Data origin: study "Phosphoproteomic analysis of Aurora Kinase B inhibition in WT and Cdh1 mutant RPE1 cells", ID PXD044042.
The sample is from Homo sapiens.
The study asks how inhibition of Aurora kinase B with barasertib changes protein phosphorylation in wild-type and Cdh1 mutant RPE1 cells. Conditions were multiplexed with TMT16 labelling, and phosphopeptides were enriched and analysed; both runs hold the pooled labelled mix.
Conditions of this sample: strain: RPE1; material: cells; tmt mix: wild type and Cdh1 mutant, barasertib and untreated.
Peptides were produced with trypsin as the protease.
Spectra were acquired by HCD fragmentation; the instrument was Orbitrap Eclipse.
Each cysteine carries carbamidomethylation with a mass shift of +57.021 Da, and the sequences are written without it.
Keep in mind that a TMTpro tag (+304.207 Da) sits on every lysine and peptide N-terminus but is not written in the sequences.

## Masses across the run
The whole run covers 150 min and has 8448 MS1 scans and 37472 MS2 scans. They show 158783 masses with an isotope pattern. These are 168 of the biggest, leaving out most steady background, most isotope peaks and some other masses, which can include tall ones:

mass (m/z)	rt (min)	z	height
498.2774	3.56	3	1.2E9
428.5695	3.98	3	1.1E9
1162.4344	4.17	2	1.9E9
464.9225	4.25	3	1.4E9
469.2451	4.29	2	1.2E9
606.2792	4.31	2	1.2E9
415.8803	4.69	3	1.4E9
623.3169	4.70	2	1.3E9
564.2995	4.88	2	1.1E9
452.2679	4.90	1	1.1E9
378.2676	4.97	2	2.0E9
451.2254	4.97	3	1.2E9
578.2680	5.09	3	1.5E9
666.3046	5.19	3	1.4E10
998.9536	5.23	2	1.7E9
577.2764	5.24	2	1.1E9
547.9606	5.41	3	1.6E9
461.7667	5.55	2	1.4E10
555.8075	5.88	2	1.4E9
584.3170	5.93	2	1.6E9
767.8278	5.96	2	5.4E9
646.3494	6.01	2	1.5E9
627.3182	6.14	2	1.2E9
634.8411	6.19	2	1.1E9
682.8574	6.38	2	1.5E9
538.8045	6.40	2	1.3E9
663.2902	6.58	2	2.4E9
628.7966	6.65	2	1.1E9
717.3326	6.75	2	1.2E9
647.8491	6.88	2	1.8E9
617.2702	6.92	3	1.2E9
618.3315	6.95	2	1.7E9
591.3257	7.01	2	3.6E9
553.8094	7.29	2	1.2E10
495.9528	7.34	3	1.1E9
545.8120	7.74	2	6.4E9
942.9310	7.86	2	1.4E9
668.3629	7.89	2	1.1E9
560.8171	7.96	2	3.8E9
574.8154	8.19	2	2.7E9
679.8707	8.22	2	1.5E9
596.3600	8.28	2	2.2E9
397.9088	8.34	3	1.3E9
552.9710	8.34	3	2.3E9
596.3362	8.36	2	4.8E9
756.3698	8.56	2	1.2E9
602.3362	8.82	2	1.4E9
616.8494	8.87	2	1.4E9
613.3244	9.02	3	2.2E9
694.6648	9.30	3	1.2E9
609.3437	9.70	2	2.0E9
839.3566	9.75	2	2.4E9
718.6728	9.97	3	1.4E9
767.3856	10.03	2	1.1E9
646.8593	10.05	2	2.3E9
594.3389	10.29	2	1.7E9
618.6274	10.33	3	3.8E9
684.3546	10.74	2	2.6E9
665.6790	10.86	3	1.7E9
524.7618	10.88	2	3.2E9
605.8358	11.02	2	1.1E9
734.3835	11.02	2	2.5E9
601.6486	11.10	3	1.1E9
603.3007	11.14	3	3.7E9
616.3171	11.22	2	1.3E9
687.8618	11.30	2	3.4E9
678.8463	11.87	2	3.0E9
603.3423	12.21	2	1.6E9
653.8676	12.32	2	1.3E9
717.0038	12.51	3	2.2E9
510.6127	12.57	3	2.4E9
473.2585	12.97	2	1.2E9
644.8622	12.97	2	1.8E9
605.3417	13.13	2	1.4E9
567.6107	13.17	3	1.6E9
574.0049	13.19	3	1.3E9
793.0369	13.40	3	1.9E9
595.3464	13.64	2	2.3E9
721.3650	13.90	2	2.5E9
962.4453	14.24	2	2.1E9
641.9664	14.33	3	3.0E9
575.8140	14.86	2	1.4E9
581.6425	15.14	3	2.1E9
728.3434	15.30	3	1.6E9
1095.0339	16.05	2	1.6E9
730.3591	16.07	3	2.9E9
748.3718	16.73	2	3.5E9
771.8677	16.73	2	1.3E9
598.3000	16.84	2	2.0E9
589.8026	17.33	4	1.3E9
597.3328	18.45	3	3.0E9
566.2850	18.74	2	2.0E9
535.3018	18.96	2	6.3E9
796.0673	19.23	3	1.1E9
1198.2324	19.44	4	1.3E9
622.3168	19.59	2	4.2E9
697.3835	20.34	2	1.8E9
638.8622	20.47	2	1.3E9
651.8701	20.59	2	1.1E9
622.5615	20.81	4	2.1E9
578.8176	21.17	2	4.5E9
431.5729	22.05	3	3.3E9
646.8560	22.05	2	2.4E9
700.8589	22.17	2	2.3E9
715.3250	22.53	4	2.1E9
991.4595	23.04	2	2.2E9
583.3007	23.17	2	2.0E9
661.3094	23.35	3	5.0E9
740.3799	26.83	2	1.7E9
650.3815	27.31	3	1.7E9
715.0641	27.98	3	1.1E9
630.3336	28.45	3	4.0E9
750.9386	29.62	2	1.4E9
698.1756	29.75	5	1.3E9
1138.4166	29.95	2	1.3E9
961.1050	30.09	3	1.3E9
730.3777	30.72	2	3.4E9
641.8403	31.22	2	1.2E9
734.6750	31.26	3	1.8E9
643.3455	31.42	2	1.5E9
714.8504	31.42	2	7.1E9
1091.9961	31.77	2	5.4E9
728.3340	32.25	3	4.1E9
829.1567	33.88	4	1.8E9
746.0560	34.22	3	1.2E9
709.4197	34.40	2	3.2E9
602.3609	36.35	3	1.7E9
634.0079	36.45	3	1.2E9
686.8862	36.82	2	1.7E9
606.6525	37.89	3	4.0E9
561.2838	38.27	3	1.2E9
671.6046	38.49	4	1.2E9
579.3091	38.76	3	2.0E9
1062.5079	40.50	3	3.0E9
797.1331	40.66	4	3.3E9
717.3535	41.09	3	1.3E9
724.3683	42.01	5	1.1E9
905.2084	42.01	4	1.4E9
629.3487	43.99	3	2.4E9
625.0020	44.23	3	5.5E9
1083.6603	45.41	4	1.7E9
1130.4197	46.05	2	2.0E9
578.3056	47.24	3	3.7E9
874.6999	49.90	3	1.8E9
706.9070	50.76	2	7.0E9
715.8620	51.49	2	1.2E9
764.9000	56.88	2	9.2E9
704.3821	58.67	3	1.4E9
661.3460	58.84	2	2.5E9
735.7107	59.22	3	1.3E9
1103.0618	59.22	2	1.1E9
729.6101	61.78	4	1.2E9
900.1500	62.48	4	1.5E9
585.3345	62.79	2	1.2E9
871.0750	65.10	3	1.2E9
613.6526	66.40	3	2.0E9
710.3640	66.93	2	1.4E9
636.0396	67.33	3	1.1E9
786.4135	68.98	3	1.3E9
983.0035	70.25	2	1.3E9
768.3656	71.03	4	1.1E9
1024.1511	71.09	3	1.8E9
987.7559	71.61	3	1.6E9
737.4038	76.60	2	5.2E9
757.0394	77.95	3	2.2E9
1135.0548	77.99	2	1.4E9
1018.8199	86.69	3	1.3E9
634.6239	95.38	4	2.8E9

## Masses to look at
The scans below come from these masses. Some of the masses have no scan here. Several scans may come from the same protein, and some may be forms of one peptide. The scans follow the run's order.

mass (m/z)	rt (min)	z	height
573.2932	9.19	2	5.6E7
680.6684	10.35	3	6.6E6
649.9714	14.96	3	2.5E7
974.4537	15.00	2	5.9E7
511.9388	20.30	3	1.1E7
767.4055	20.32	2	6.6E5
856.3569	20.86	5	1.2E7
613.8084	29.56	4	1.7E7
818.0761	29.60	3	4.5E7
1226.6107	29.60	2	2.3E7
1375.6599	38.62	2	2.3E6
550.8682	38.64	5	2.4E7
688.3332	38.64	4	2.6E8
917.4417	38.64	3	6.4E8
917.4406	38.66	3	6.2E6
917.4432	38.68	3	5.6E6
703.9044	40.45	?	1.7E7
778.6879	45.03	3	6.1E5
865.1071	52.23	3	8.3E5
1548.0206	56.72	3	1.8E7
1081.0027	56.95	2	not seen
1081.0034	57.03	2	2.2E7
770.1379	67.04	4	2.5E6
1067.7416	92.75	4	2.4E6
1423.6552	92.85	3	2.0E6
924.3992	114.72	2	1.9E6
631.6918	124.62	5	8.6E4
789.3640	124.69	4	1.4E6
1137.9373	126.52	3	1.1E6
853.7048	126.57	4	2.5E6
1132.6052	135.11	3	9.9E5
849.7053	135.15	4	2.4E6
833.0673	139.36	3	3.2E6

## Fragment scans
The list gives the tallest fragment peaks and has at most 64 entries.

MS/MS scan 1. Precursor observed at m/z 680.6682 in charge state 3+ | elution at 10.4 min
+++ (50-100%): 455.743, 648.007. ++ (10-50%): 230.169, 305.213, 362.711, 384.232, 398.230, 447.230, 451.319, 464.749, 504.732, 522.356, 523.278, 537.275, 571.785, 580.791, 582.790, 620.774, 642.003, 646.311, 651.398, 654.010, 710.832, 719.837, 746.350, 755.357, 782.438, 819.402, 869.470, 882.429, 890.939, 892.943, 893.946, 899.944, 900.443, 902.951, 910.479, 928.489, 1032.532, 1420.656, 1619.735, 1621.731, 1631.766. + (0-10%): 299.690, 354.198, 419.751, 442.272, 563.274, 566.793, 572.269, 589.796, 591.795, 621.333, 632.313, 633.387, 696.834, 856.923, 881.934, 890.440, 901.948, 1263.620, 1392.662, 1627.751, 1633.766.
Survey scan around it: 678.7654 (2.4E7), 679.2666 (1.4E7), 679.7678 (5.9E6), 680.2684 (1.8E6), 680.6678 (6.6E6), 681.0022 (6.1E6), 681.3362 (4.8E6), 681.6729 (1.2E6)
Sequence: HRGS(+79.97)ADYSMEAK (secure)
Peak identities:
648.007: precursor-H3PO4+++
455.743: b6-H3PO4++
362.711: b4-H3PO4++
522.356: y2
451.319: y1
651.398: y3
504.732: b6++
710.832: b10-H3PO4++
1032.532: y6
580.791: b8-H3PO4++
910.479: b6-H3PO4
869.470: y5
782.438: y4
620.774: b8-H2O++
646.311: b9-H3PO4++
398.230: b5-H3PO4++
537.275: b7-H3PO4++
746.350: b11-H3PO4++
1420.656: b10-H3PO4
305.213: intact tag
442.272: b1
299.690: b2++
633.387: y3-H2O

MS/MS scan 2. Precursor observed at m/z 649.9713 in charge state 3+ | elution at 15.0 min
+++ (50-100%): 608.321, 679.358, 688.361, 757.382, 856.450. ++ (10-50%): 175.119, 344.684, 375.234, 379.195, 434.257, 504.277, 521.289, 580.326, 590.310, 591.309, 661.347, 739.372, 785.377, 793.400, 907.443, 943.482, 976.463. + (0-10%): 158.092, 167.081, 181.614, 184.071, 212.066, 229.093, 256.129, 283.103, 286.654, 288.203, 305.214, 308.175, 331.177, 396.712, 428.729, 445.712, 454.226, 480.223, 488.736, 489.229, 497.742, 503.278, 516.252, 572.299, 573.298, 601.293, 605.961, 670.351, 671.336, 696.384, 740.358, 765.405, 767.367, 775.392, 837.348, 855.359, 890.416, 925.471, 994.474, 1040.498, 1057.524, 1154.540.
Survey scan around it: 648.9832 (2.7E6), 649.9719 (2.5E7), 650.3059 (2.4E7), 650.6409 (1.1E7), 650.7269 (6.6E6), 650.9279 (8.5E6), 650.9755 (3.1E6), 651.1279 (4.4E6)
Sequence: ESSANNSVS(+79.97)PSESLR (secure)
Peak identities:
688.361: y6
757.382: y7-H3PO4
608.321: b3
856.450: y8-H3PO4
679.358: b4
793.400: b5
591.309: y5
590.310: b3-H2O
434.257: b1
375.234: y3
521.289: b2
943.482: y9-H3PO4
379.195: y7-H3PO4++
175.119: y1
504.277: y4
580.326: a3
976.463: b7-H2O
907.443: b6
344.684: y6++
661.347: b4-H2O
503.278: b2-H2O
775.392: b5-H2O
1057.524: y10-H3PO4
855.359: y7
670.351: y6-H2O
765.405: a5
428.729: y8-H3PO4++
305.214: intact tag
890.416: b6-NH3
837.348: y7-H2O
994.474: b7
288.203: y2
573.298: y5-H2O
229.093: internal NN
158.092: y1-NH3
671.336: y6-NH3

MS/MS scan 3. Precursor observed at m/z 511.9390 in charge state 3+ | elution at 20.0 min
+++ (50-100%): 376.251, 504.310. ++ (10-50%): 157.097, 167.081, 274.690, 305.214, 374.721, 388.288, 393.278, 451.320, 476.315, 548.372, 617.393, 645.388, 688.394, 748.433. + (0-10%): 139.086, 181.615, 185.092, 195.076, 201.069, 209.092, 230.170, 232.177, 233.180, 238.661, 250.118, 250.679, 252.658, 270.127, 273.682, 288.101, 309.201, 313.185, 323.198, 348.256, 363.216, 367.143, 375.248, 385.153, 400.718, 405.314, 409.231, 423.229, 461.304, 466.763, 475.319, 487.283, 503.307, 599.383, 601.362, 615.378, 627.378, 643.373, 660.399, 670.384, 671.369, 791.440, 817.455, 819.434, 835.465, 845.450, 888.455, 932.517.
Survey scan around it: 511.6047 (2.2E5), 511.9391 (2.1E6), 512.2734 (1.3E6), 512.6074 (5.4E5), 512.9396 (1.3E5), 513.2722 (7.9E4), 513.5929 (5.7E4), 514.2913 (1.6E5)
Sequence: AQPSMS(+79.97)PK (secure)
Peak identities:
504.310: b2
376.251: b1
451.320: y1
548.372: y2
274.690: y2++
305.214: intact tag
167.081: internal PS-H2O
748.433: y4-H3PO4
476.315: a2
688.394: b4
374.721: y4-H3PO4++
157.097: internal PS-CO
617.393: y3-H3PO4
348.256: a1
670.384: b4-H2O
309.201: y3-H3PO4++
185.092: internal PS
487.283: b2-NH3
660.399: a4
835.465: y5-H3PO4
466.763: y6-H3PO4++
932.517: y6-H3PO4
888.455: b6-H3PO4
671.369: b4-NH3
601.362: b3
819.434: b5
791.440: a5

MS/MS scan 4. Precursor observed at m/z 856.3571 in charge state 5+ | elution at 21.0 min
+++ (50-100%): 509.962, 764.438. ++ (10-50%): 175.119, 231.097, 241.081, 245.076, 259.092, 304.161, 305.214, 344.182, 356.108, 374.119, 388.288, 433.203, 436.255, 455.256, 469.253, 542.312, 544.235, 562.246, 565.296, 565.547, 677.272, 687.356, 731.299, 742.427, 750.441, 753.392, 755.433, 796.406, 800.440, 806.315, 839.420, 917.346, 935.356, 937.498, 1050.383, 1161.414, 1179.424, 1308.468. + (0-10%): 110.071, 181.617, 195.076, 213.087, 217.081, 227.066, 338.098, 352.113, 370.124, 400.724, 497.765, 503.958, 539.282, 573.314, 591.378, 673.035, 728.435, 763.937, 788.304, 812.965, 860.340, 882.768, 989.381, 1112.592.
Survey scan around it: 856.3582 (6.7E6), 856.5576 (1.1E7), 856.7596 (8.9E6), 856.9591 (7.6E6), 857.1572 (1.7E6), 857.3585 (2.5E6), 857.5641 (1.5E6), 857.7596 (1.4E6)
Sequence: MHNLHGTKPPPS(+79.97)EGS(+79.97)DEEEEEEDEEDEEER (favoured) or MHNLHGT(+79.97)KPPPS(+79.97)EGSDEEEEEEDEEDEEER (outside chance) or MHNLHGT(+79.97)KPPPSEGS(+79.97)DEEEEEEDEEDEEER (outside chance)
The doubt is over which residue is modified.
Peak identities (best match):
764.438: b8++
509.962: b8+++
241.081: internal EE-H2O
1050.383: y8
677.272: y5
806.315: y6
562.246: y4
935.356: y7
304.161: y2
175.119: y1
259.092: internal EE
1179.424: y9
800.440: b4
344.182: b3++
245.076: internal DE
755.433: b8-H2O++
433.203: y3
687.356: b3
542.312: b9+++
305.214: intact tag
917.346: y7-H2O
1308.468: y10
356.108: internal DEE-H2O
436.255: b1
469.253: b5++
231.097: internal EE-CO
1161.414: y9-H2O
374.119: internal DEE
544.235: y4-H2O
937.498: b5
591.378: internal GTK
227.066: internal DE-H2O
573.314: b2
788.304: y6-H2O
110.071: imm H
217.081: internal DE-CO
400.724: b4++
812.965: b9++
497.765: b6++
539.282: b7-H2O++
728.435: internal HGTK

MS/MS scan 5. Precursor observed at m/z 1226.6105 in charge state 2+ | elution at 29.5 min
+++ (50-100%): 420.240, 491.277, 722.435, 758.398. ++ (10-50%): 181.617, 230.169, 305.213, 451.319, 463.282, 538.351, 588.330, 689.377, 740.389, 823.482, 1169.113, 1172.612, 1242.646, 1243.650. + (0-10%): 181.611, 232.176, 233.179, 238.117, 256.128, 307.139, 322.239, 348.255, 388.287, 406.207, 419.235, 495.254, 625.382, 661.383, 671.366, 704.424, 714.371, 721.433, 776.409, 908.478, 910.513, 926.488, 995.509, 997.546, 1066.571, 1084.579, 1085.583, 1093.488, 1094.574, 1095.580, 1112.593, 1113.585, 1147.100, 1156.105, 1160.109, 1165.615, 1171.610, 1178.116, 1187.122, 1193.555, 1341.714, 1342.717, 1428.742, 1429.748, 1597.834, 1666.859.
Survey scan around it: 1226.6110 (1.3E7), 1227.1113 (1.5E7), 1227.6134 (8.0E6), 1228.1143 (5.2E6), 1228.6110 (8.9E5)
Sequence: DAPTS(+79.97)PASVASSSSTPSSK (probable)
Peak identities:
722.435: y4
420.240: b1
491.277: b2
758.398: b5-H3PO4
451.319: y1
538.351: y2
305.213: intact tag
1243.650: y10 13C
823.482: y5
463.282: a2
689.377: b4
1172.612: y9 13C
1242.646: y10
588.330: b3
238.117: internal PAS-H2O
1171.610: y9
910.513: y6
997.546: y7
1085.583: y8 13C
1084.579: y8
625.382: y3
1429.748: y12 13C
704.424: y4-H2O
671.366: y11++
1093.488: b8-H2O
926.488: b7-H3PO4
1342.717: y11 13C
1341.714: y11
256.128: internal PAS
661.383: a4
1428.742: y12
1112.593: b9-H3PO4
1066.571: y8-H2O

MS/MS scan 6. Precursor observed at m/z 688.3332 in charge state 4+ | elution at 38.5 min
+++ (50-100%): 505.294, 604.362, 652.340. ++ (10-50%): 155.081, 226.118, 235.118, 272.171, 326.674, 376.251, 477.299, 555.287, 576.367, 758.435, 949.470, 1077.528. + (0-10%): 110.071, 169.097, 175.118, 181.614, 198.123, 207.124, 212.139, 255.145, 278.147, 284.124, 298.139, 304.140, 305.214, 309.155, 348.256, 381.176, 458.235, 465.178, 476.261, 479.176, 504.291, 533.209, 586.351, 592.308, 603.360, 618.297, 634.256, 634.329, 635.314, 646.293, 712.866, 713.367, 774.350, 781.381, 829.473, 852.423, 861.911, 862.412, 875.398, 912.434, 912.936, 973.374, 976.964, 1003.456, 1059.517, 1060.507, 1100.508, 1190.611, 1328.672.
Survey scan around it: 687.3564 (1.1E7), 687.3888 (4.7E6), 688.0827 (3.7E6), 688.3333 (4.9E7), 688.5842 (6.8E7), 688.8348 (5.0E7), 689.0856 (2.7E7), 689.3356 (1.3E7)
Sequence: AEVPGATGGDS(+79.97)PHLQPAEPPGEPR (probable)
Peak identities:
505.294: b2
604.362: b3
652.340: y6
949.470: y9
272.171: y2
155.081: internal PG
376.251: b1
576.367: a3
555.287: y5
758.435: b5
226.118: internal QP
1077.528: y10
235.118: internal PH
326.674: y6++
477.299: a2
1190.611: y11
381.176: internal EPPG
862.412: y17-H3PO4++ 13C
1060.507: y10-NH3
255.145: y2-NH3
278.147: y5++
635.314: y6-NH3
829.473: b6
175.118: y1
476.261: internal PHLQ
713.367: y13++ 13C
861.911: y17-H3PO4++
781.381: y7
912.936: y18-H3PO4++ 13C
852.423: y8
458.235: y4
298.139: internal PAE
976.964: b17-NH3++
634.329: y6-H2O
348.256: a1
284.124: internal PGE
586.351: b3-H2O
712.866: y13++
1059.517: y10-H2O
169.097: internal PA
110.071: imm H
305.214: intact tag
198.123: internal QP-CO
207.124: internal PH-CO
912.434: y18-H3PO4++

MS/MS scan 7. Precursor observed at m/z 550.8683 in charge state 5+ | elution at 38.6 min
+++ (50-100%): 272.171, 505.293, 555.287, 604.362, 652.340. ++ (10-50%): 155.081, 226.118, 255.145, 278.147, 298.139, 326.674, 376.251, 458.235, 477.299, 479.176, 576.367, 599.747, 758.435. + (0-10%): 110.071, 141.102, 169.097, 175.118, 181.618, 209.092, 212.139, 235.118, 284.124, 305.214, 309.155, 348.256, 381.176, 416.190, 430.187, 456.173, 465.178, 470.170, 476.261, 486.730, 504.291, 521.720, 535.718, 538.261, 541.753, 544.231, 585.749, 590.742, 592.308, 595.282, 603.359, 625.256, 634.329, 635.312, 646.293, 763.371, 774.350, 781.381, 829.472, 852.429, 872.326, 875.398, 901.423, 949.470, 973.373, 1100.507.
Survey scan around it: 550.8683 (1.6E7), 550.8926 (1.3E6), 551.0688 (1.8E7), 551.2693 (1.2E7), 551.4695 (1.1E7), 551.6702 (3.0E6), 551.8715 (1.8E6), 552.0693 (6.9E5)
The same neutral mass as scan 6, in a different charge state and at about the same time. Shared peaks include scan 6's y2, y4, y5, y5++, y6, y6++, y7 and y9.
Sequence: AEVPGATGGDS(+79.97)PHLQPAEPPGEPR (probable) or AEVPGAT(+79.97)GGDSPHLQPAEPPGEPR (outside chance)
The doubt is over which residue is modified.
Peak identities (best match):
505.293: b2
555.287: y5
604.362: b3
652.340: y6
272.171: y2
326.674: y6++
278.147: y5++
376.251: b1
458.235: y4
576.367: a3
155.081: internal PG
255.145: y2-NH3
226.118: internal QP
477.299: a2
758.435: b5
298.139: internal PAE
381.176: internal EPPG
949.470: y9
169.097: internal PA
284.124: internal PGE
235.118: internal PH
476.261: internal PHLQ
141.102: internal PA-CO
175.118: y1
763.371: y7-H2O
348.256: a1
829.472: b6
781.381: y7
635.312: y6-NH3
538.261: y5-NH3
305.214: intact tag
110.071: imm H
901.423: b15++
634.329: y6-H2O

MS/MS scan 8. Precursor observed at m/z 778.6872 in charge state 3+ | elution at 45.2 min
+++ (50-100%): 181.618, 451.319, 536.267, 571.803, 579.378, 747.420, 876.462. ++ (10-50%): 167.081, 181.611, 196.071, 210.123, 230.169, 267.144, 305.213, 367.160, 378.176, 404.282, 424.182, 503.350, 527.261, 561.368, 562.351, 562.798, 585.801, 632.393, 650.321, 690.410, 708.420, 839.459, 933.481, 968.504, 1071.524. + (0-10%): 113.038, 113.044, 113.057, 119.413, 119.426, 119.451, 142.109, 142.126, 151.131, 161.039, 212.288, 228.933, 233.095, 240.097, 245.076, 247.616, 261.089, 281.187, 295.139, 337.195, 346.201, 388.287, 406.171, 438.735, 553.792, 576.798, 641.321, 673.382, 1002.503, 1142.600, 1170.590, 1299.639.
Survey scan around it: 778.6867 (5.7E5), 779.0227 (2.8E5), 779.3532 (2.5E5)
Sequence: VVEDEGS(+79.97)S(+79.97)VEMEQK (secure)
Peak identities:
747.420: b4
451.319: y1
876.462: b5
579.378: y2
708.420: y3
632.393: b3
503.350: b2
839.459: y4
562.351: y2-NH3
404.282: b1
933.481: b6
968.504: y5
561.368: y2-H2O
305.213: intact tag
690.410: y3-H2O
261.089: internal EM
346.201: y3-NH3++
245.076: internal ED
1002.503: b7-H3PO4
233.095: internal EM-CO

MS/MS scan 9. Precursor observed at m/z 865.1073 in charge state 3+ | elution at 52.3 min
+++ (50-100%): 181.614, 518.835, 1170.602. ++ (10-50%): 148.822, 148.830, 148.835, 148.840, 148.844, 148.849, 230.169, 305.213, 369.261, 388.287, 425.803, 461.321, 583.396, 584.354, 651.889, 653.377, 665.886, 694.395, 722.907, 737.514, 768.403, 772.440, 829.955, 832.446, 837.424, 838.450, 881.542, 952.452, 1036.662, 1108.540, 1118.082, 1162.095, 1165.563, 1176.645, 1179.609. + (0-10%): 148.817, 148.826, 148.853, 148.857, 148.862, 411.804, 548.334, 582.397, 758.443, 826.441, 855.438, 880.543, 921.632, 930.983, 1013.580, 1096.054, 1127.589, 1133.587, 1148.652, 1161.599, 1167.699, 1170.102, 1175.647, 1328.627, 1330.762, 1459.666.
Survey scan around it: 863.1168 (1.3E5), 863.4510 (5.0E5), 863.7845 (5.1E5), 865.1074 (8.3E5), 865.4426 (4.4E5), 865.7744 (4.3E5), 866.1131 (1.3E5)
Sequence: KLADMYGGVDS(+79.97)DKDS (secure)
Peak identities:
518.835: b4++
832.446: precursor-H3PO4+++
653.377: y3
722.907: b8++
952.452: y6-H3PO4
1036.662: b4
1165.563: y9-H3PO4
584.354: b5++
665.886: b6++
425.803: b2++
461.321: b3++
837.424: y5-H3PO4
369.261: b1++
772.440: b9++
305.213: intact tag
1108.540: y8-H3PO4
829.955: b10++
694.395: b7++
737.514: b1
768.403: y4
1328.627: y10-H3PO4
1330.762: b6
1459.666: y11-H3PO4
548.334: internal DK
1167.699: b5
921.632: b3

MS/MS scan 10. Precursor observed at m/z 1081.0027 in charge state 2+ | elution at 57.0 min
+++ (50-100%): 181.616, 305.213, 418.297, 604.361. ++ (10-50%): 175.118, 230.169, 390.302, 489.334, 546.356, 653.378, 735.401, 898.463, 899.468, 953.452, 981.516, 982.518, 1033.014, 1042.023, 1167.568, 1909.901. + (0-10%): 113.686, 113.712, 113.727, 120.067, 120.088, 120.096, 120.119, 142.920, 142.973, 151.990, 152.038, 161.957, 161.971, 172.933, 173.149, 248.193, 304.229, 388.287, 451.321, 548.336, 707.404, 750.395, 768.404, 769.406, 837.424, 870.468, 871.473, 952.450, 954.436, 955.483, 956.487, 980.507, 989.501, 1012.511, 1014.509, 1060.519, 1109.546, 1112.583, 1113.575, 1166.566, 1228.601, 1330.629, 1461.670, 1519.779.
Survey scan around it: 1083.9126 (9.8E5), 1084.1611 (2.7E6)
Relative to scan 9, this peptide measures about 432.31 Da lighter. The peaks in common include scan 9's y3 and y4. Moved by the same mass: that scan's b3 to 489.334 (b2 here), b4 to 604.361 (b3 here), b5 to 735.401 (b4 here), b6 to 898.463 (b5 here).
Sequence: LADMYGGVDS(+79.97)DKDS (secure)
Peak identities:
604.361: b3
418.297: b1
305.213: intact tag
390.302: a1
735.401: b4
653.378: y3
489.334: b2
899.468: b5 13C
898.463: b5
953.452: y6-H3PO4 13C
837.424: y5-H3PO4
952.450: y6-H3PO4
956.487: b6 13C
1012.511: b7
955.483: b6
768.404: y4
750.395: y4-H2O
870.468: a5
707.404: a4

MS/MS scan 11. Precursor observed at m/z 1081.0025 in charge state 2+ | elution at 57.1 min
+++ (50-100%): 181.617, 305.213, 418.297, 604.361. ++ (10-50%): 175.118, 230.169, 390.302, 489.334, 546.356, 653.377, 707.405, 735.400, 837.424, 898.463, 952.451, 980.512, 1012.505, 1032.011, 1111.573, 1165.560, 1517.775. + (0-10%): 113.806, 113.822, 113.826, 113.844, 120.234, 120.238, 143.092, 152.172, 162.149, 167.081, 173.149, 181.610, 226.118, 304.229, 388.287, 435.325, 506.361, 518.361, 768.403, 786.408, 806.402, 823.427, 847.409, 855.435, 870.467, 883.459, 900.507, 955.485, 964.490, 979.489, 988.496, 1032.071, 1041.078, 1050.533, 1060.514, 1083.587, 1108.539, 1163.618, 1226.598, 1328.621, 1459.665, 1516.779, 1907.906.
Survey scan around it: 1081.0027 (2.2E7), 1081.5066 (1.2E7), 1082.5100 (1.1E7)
The same precursor as scan 10 and at about the same time. The peaks in common include that scan's b2, b3, b4, b5, b6, b7, y3 and y4.
Sequence: LADMYGGVDS(+79.97)DKDS (secure)
Peak identities:
604.361: b3
418.297: b1
305.213: intact tag
390.302: a1
735.400: b4
653.377: y3
898.463: b5
489.334: b2
1165.560: y9-H3PO4
837.424: y5-H3PO4
1012.505: b7
952.451: y6-H3PO4
1032.011: precursor-H3PO4++
707.405: a4
1111.573: b8
955.485: b6
870.467: a5
1328.621: y10-H3PO4
1108.539: y8-H3PO4
768.403: y4
1459.665: y11-H3PO4
1226.598: b9
979.489: b13-H3PO4++

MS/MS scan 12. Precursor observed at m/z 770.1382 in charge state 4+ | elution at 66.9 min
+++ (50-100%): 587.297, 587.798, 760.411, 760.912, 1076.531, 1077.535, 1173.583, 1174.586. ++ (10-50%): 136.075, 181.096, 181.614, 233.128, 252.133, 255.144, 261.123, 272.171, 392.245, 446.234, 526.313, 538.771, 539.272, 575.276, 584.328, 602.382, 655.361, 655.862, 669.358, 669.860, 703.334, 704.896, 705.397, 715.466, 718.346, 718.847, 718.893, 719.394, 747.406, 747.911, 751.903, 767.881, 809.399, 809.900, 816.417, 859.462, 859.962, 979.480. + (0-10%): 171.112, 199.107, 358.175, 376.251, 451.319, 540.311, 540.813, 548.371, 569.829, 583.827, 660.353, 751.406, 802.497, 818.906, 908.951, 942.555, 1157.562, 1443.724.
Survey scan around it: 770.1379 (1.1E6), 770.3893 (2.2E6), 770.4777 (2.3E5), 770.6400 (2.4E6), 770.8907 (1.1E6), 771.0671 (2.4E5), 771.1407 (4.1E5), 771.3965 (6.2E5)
Sequence: SPLLSAS(+79.97)HSGNVTPTAPPYLQESSPR (favoured) or SPLLS(+79.97)ASHSGNVTPTAPPYLQESSPR (outside chance)
The doubt is over which residue is modified.
Peak identities (best match):
587.798: y10++ 13C
587.297: y10++
1174.586: y10 13C
1077.535: y9 13C
1076.531: y9
1173.583: y10
669.860: b11-H3PO4++ 13C
669.358: b11-H3PO4++
719.394: b12-H3PO4++ 13C
718.893: b12-H3PO4++
718.847: b11++ 13C
809.900: b13-H2O++ 13C
181.096: internal TP-H2O
392.245: b1
718.346: b11++
816.417: y7
602.382: b3
703.334: y6
809.399: b13-H2O++
979.480: y8
446.234: y4
767.881: b12++
233.128: internal PY-CO
539.272: y9++ 13C
538.771: y9++
261.123: internal PY
715.466: b4
575.276: y5
255.144: y2-NH3
136.075: imm Y
272.171: y2
584.328: b9-H3PO4++ 13C
358.175: internal PPY
583.827: b9-H3PO4++
802.497: b5
540.813: b8-H3PO4++ 13C
171.112: internal TP-CO
942.555: b7-H3PO4
540.311: b8-H3PO4++
199.107: internal TP

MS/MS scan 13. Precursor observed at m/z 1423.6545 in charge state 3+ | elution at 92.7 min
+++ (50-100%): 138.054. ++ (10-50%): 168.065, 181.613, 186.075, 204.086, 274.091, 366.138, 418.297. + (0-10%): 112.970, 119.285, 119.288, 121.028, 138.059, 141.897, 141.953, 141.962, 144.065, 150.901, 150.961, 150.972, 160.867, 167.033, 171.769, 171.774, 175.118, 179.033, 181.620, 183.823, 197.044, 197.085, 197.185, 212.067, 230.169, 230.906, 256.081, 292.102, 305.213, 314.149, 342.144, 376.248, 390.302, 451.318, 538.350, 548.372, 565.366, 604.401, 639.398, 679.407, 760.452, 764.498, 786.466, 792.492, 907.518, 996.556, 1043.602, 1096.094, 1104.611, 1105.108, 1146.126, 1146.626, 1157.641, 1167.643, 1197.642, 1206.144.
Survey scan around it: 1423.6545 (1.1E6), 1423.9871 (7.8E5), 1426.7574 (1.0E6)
Sequence: IFNIDSGNGSIFTSK with an N-glycan of about 2061 Da, composition not settled (probable)
Peak identities:
138.054: HexNAc fragment
204.086: HexNAc
168.065: HexNAc-2H2O
366.138: HexHexNAc
186.075: HexNAc-H2O
418.297: b1
451.318: y1
144.065: HexNAc fragment
305.213: intact tag
538.350: y2
1206.144: Y1++
390.302: a1
639.398: y3
679.407: b3
907.518: b5
1105.108: Y0++ 13C
786.466: y4
792.492: b4
565.366: b2
1043.602: y7
764.498: a4
1197.642: y9-NH3
1104.611: Y0++
1157.641: y8

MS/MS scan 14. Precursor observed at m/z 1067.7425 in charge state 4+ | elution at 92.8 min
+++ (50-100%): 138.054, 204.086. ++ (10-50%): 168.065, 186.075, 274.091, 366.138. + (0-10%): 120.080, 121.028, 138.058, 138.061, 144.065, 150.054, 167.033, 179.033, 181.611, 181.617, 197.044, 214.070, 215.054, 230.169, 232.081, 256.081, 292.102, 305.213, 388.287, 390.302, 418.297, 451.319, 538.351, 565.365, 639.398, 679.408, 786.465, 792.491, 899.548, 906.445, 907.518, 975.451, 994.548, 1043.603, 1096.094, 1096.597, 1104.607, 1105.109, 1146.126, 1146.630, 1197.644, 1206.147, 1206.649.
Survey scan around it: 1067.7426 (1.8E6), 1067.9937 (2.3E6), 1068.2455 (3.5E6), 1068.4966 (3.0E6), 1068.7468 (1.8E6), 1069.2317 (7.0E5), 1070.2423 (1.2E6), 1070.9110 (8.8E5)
Sequence: IFNIDSGNGSIFTSK carrying about 2060 Da of N-glycan of unsettled composition (probable)
Peak identities:
138.054: HexNAc fragment
204.086: HexNAc
168.065: HexNAc-2H2O
366.138: HexHexNAc
186.075: HexNAc-H2O
274.091: NeuAc-H2O
418.297: b1
1105.109: Y0++ 13C
1206.649: Y1++ 13C
786.465: y4
144.065: HexNAc fragment
538.351: y2
639.398: y3
679.408: b3
907.518: b5
451.319: y1
305.213: intact tag
1206.147: Y1++
390.302: a1
1104.607: Y0++
292.102: NeuAc
792.491: b4
565.365: b2
899.548: y5
1197.644: y9-NH3
994.548: b6
120.080: imm F
1043.603: y7

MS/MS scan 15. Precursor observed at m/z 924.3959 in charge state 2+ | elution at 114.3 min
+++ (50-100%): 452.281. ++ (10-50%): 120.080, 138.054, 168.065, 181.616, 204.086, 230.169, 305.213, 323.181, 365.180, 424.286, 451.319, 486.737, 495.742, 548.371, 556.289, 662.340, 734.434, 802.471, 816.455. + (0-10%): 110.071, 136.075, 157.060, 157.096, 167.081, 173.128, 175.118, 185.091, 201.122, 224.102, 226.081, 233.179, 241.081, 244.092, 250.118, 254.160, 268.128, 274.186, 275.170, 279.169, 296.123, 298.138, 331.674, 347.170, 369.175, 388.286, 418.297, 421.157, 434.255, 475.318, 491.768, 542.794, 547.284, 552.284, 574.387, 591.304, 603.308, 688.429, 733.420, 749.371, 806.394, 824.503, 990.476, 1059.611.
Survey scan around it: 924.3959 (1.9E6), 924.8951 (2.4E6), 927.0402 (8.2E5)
Sequence: not identified

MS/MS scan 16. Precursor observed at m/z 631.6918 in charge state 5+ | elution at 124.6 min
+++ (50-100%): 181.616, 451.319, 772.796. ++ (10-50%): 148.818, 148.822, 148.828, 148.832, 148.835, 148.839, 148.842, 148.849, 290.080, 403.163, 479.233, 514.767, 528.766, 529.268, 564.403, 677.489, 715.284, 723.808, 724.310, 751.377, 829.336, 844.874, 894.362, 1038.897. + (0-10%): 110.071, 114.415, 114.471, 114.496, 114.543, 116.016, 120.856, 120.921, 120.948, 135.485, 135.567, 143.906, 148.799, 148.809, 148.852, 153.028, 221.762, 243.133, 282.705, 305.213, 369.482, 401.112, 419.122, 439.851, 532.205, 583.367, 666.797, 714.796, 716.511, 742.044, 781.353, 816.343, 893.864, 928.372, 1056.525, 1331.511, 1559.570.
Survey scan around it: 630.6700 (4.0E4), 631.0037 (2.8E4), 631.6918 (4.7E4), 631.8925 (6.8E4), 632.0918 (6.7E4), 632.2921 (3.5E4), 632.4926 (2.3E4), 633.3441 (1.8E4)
Sequence: ETESHS(+79.97)VCDDIECELECLLK (probable) or ETES(+79.97)HSVCDDIECELECLLK (outside chance)
The doubt is over which residue is modified.
Peak identities (best match):
451.319: y1
772.796: b10++
564.403: y2
724.310: b10-H3PO4++ 13C
723.808: b10-H3PO4++
479.233: b6-H3PO4++
403.163: internal IEC
529.268: b7-H3PO4++ 13C
528.766: b7-H3PO4++
829.336: b11++
715.284: b9++
894.362: b12++ 13C
844.874: b12-H3PO4++
751.377: b4
677.489: y3
401.112: internal ECE-H2O
282.705: y2++
305.213: intact tag
1056.525: b7-H3PO4
532.205: internal IECE
110.071: imm H
893.864: b12++
419.122: internal ECE

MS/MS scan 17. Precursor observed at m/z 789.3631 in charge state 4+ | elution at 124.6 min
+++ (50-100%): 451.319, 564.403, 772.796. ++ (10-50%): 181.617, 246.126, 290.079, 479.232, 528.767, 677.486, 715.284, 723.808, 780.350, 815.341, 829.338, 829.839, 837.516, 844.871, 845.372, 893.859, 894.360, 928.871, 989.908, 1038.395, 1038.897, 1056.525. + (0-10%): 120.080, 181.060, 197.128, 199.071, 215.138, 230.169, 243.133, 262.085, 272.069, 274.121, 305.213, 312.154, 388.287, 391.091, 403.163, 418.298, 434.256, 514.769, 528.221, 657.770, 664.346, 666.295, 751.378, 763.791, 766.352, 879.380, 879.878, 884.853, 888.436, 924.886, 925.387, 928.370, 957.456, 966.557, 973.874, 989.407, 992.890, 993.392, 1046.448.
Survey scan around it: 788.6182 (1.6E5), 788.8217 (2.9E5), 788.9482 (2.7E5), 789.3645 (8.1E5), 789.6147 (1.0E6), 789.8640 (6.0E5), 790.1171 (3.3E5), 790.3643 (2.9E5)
Same neutral mass as scan 16, at another charge and at about the same time. The peaks in common include scan 16's b4, b9++, b10++, b11++, b12++, y1, y2 and y3.
Sequence: ETESHS(+79.97)VCDDIECELECLLK (secure)
Peak identities:
451.319: y1
772.796: b10++
564.403: y2
723.808: b10-H3PO4++
894.360: b12++ 13C
829.839: b11++ 13C
893.859: b12++
829.338: b11++
1038.897: b14++ 13C
290.079: internal EC
845.372: b12-H3PO4++ 13C
528.767: b7-H3PO4++
677.486: y3
844.871: b12-H3PO4++
837.516: y4
479.232: b6-H3PO4++
246.126: internal CL-CO
989.908: b14-H3PO4++ 13C
715.284: b9++
1038.395: b14++
780.350: b11-H3PO4++
1056.525: b7-H3PO4
973.874: b13++
888.436: b5
305.213: intact tag
751.378: b4
272.069: internal EC-H2O
957.456: b6-H3PO4
664.346: b3
925.387: b13-H3PO4++ 13C
243.133: internal IE
989.407: b14-H3PO4++
657.770: b8++
666.295: b9-H3PO4++
966.557: y5
403.163: internal IEC
528.221: b6++
274.121: internal CL
924.886: b13-H3PO4++
391.091: internal CDD
763.791: b10-H2O++
434.256: b1
884.853: b12-H2O++
215.138: internal IE-CO
262.085: internal EC-CO

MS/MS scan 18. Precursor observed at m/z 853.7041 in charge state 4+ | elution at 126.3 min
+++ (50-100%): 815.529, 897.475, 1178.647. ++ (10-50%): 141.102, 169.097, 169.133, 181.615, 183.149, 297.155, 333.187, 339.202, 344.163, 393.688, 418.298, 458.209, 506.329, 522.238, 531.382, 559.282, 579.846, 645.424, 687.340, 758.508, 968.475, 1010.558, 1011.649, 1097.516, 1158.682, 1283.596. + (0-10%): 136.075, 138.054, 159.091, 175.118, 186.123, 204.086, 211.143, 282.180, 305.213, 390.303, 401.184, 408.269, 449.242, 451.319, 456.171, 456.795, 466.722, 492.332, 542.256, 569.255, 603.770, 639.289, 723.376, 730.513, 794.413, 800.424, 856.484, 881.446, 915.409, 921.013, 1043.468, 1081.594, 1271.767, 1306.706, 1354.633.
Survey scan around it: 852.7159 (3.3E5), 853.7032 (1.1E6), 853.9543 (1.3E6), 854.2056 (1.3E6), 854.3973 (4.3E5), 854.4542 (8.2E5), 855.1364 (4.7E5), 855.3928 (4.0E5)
Sequence: IINLGPVM(+15.99)LIS(+79.97)EEQPAQPALPIQPEGTR (secure)
Peak identities:
897.475: y8
1178.647: y11
815.529: b5
645.424: b3
297.155: internal QPA
169.097: internal PA
758.508: b4
559.282: y5
418.298: b1
1011.649: b7
141.102: internal PA-CO
531.382: b2
344.163: internal PVM(+15.99)
1010.558: y9
333.187: y3
1158.682: b8
183.149: internal LP-CO
687.340: y6
339.202: internal PIQ
390.303: a1
1081.594: y10
1271.767: b9
282.180: internal PAL
175.118: y1
800.424: y7
542.256: y5-NH3
1306.706: y12
730.513: a4
211.143: internal LP
305.213: intact tag
449.242: y8++
401.184: internal GPVM(+15.99)

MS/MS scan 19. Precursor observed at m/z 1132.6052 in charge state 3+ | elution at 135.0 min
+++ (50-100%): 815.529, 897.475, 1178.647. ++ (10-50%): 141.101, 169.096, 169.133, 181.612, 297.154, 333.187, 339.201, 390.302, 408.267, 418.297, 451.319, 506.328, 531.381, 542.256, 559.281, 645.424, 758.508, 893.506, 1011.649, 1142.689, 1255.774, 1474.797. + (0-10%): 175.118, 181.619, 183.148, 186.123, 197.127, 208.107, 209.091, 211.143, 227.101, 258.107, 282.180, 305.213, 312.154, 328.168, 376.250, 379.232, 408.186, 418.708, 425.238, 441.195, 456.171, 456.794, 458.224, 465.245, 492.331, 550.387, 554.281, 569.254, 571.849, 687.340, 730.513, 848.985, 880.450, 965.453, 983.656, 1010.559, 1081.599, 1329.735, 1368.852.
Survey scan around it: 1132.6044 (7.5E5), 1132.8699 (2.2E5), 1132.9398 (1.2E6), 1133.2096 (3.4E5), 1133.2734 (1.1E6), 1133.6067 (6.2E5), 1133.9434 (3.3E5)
Relative to scan 18, the neutral mass is about 15.99 Da lighter. Recurring here: scan 18's y1, y3, y5, y6, y8, y9, y10 and y11. Shifted by that mass: scan 18's b8 to 1142.689, b9 to 1255.774.
Sequence: IINLGPVMLIS(+79.97)EEQPAQPALPIQPEGTR (secure)
Peak identities:
897.475: y8
1178.647: y11
815.529: b5
758.508: b4
559.281: y5
297.154: internal QPA
645.424: b3
418.297: b1
1011.649: b7
1142.689: b8
169.096: internal PA
1474.797: y14
531.381: b2
333.187: y3
1255.774: b9
542.256: y5-NH3
339.201: internal PIQ
169.133: internal PV-CO
390.302: a1
141.101: internal PA-CO
1010.559: y9
687.340: y6
730.513: a4
305.213: intact tag
183.148: internal LP-CO
197.127: internal PV
983.656: a7
175.118: y1
880.450: y8-NH3
282.180: internal PAL
1081.599: y10
465.245: internal PAQPA
227.101: internal PE
211.143: internal LP
209.091: internal PE-H2O
1368.852: b10
379.232: internal PALP
258.107: internal EQ
328.168: internal PVM

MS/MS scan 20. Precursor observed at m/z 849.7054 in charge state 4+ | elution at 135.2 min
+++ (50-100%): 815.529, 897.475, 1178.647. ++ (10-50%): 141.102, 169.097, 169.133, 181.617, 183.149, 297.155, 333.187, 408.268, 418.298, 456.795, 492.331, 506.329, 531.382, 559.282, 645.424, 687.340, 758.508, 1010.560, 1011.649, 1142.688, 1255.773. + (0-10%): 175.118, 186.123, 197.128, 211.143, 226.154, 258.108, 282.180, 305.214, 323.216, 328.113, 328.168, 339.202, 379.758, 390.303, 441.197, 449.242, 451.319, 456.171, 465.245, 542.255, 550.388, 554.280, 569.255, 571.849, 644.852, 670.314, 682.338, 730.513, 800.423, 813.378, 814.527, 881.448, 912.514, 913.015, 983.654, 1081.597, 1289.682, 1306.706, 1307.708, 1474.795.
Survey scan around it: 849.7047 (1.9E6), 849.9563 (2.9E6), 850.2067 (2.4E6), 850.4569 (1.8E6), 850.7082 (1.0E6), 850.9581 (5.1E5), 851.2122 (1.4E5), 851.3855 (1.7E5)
Same neutral mass as scan 19, at another charge and at about the same time. The peaks in common include that scan's y3, y5, y6, y8, y9, y10, y11 and y14.
Sequence: IINLGPVMLIS(+79.97)EEQPAQPALPIQPEGTR (secure)
Peak identities:
897.475: y8
815.529: b5
1178.647: y11
645.424: b3
297.155: internal QPA
758.508: b4
559.282: y5
169.097: internal PA
418.298: b1
169.133: internal PV-CO
1011.649: b7
531.382: b2
141.102: internal PA-CO
1142.688: b8
1010.560: y9
1255.773: b9
333.187: y3
687.340: y6
183.149: internal LP-CO
339.202: internal PIQ
390.303: a1
1474.795: y14
449.242: y8++
542.255: y5-NH3
1081.597: y10
282.180: internal PAL
211.143: internal LP
197.128: internal PV
800.423: y7
328.168: internal PVM
644.852: y12-H2O++
1289.682: y12-NH3
175.118: y1
1307.708: y12 13C
305.214: intact tag
258.108: internal EQ
983.654: a7
730.513: a4
1306.706: y12
465.245: internal PAQPA
670.314: y6-NH3

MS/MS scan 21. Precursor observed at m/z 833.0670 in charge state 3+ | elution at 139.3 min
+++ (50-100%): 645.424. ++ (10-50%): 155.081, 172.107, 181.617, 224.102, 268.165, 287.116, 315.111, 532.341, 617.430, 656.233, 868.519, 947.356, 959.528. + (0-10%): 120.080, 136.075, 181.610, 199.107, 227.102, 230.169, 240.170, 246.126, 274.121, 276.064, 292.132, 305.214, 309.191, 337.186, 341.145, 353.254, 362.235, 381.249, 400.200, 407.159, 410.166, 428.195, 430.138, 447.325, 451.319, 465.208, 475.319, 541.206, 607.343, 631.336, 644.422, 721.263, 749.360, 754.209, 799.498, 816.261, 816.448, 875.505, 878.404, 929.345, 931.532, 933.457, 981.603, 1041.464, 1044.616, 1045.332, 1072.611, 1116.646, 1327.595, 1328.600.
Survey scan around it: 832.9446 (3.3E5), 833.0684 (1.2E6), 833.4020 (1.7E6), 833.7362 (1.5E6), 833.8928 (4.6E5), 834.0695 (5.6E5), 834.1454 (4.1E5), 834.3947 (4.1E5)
Sequence: GLGLPGCIPGLLPENS(+79.97)MDCI (secure)
Peak identities:
645.424: b4
532.341: b3
268.165: internal GLP
617.430: a4
959.528: b7
315.111: internal PGC
947.356: y8-H3PO4
1072.611: b8
475.319: b2
341.145: internal PEN
292.132: y2
381.249: internal LGLP
799.498: b6
362.235: b1
931.532: a7
754.209: internal PENS(+79.97)MD
274.121: y2-H2O
1045.332: y8
305.214: intact tag
428.195: internal LPGC
1044.616: a8
721.263: y6-H3PO4
447.325: a2
607.343: internal PGLLPE
1327.595: y12-H3PO4
407.159: y3

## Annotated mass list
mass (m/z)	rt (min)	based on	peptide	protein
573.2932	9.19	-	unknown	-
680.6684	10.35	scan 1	HRGS(+79.97)ADYSMEAK	TLE3
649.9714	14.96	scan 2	ESSANNSVS(+79.97)PSESLR	TLE3
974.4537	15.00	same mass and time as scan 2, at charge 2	ESSANNSVS(+79.97)PSESLR	TLE3
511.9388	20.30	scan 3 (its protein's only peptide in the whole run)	AQPSMS(+79.97)PK	ZNF622 (rests on one peptide)
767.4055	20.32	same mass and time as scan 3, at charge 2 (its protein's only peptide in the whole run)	AQPSMS(+79.97)PK	ZNF622 (rests on one peptide)
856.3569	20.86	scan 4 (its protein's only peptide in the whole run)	MHNLHGTKPPPS(+79.97)EGS(+79.97)DEEEEEEDEEDEEER (site uncertain)	GRWD1 (rests on one peptide)
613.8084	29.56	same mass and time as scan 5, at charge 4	DAPTS(+79.97)PASVASSSSTPSSK	TLE3
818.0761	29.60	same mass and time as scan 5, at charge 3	DAPTS(+79.97)PASVASSSSTPSSK	TLE3
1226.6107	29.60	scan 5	DAPTS(+79.97)PASVASSSSTPSSK	TLE3
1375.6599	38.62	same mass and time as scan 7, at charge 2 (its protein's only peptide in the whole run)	AEVPGATGGDS(+79.97)PHLQPAEPPGEPR (site uncertain)	MYEF2 (rests on one peptide)
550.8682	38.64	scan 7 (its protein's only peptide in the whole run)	AEVPGATGGDS(+79.97)PHLQPAEPPGEPR (site uncertain)	MYEF2 (rests on one peptide)
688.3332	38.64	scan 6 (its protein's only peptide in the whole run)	AEVPGATGGDS(+79.97)PHLQPAEPPGEPR	MYEF2 (rests on one peptide)
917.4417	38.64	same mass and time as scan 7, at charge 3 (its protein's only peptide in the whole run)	AEVPGATGGDS(+79.97)PHLQPAEPPGEPR (site uncertain)	MYEF2 (rests on one peptide)
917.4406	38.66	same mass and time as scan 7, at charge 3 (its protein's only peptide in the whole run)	AEVPGATGGDS(+79.97)PHLQPAEPPGEPR (site uncertain)	MYEF2 (rests on one peptide)
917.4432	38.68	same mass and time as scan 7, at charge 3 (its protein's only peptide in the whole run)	AEVPGATGGDS(+79.97)PHLQPAEPPGEPR (site uncertain)	MYEF2 (rests on one peptide)
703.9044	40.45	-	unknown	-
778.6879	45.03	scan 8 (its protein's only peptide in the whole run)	VVEDEGS(+79.97)S(+79.97)VEMEQK	CCDC82 (rests on one peptide)
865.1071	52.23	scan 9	KLADMYGGVDS(+79.97)DKDS	CDH6
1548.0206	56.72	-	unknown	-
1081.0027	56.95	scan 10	LADMYGGVDS(+79.97)DKDS	CDH6
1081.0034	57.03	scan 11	LADMYGGVDS(+79.97)DKDS	CDH6
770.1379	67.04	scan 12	SPLLSAS(+79.97)HSGNVTPTAPPYLQESSPR (site uncertain)	PIP4P2
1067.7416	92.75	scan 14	IFNIDSGNGSIFTSK, glycosylated (about 2060 Da of glycan, composition uncertain)	CDH6
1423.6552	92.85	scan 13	IFNIDSGNGSIFTSK, glycosylated (about 2061 Da of glycan, composition uncertain)	CDH6
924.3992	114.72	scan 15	unknown	-
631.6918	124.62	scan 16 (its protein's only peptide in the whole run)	ETESHS(+79.97)VCDDIECELECLLK (site uncertain)	CEP57L1 (rests on one peptide)
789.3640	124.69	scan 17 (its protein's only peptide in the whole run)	ETESHS(+79.97)VCDDIECELECLLK	CEP57L1 (rests on one peptide)
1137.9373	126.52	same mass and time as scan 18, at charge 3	IINLGPVM(+15.99)LIS(+79.97)EEQPAQPALPIQPEGTR	PIP4P2
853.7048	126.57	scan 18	IINLGPVM(+15.99)LIS(+79.97)EEQPAQPALPIQPEGTR	PIP4P2
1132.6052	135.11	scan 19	IINLGPVMLIS(+79.97)EEQPAQPALPIQPEGTR	PIP4P2
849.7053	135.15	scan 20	IINLGPVMLIS(+79.97)EEQPAQPALPIQPEGTR	PIP4P2
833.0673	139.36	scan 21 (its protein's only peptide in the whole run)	GLGLPGCIPGLLPENS(+79.97)MDCI	ASF1B (rests on one peptide)

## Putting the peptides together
- Scans 1, 2 and 5: 3 peptides of Transducin-like enhancer protein 3 (TLE3, Q04726). These scans cover residues 195-209, 214-225 and 282-300 of its 772 residues.
- Scans 9, 10, 11, 13 and 14: 3 peptides of Cadherin-6 (CDH6, P55285). These scans cover residues 430-444 and 776-790 of its 790 residues.
- Scans 12, 18, 19 and 20: 2 peptides of Type 2 phosphatidylinositol 4,5-bisphosphate 4-phosphatase (PIP4P2, Q8N4L2). These scans cover residues 10-35 and 124-151 of its 257 residues.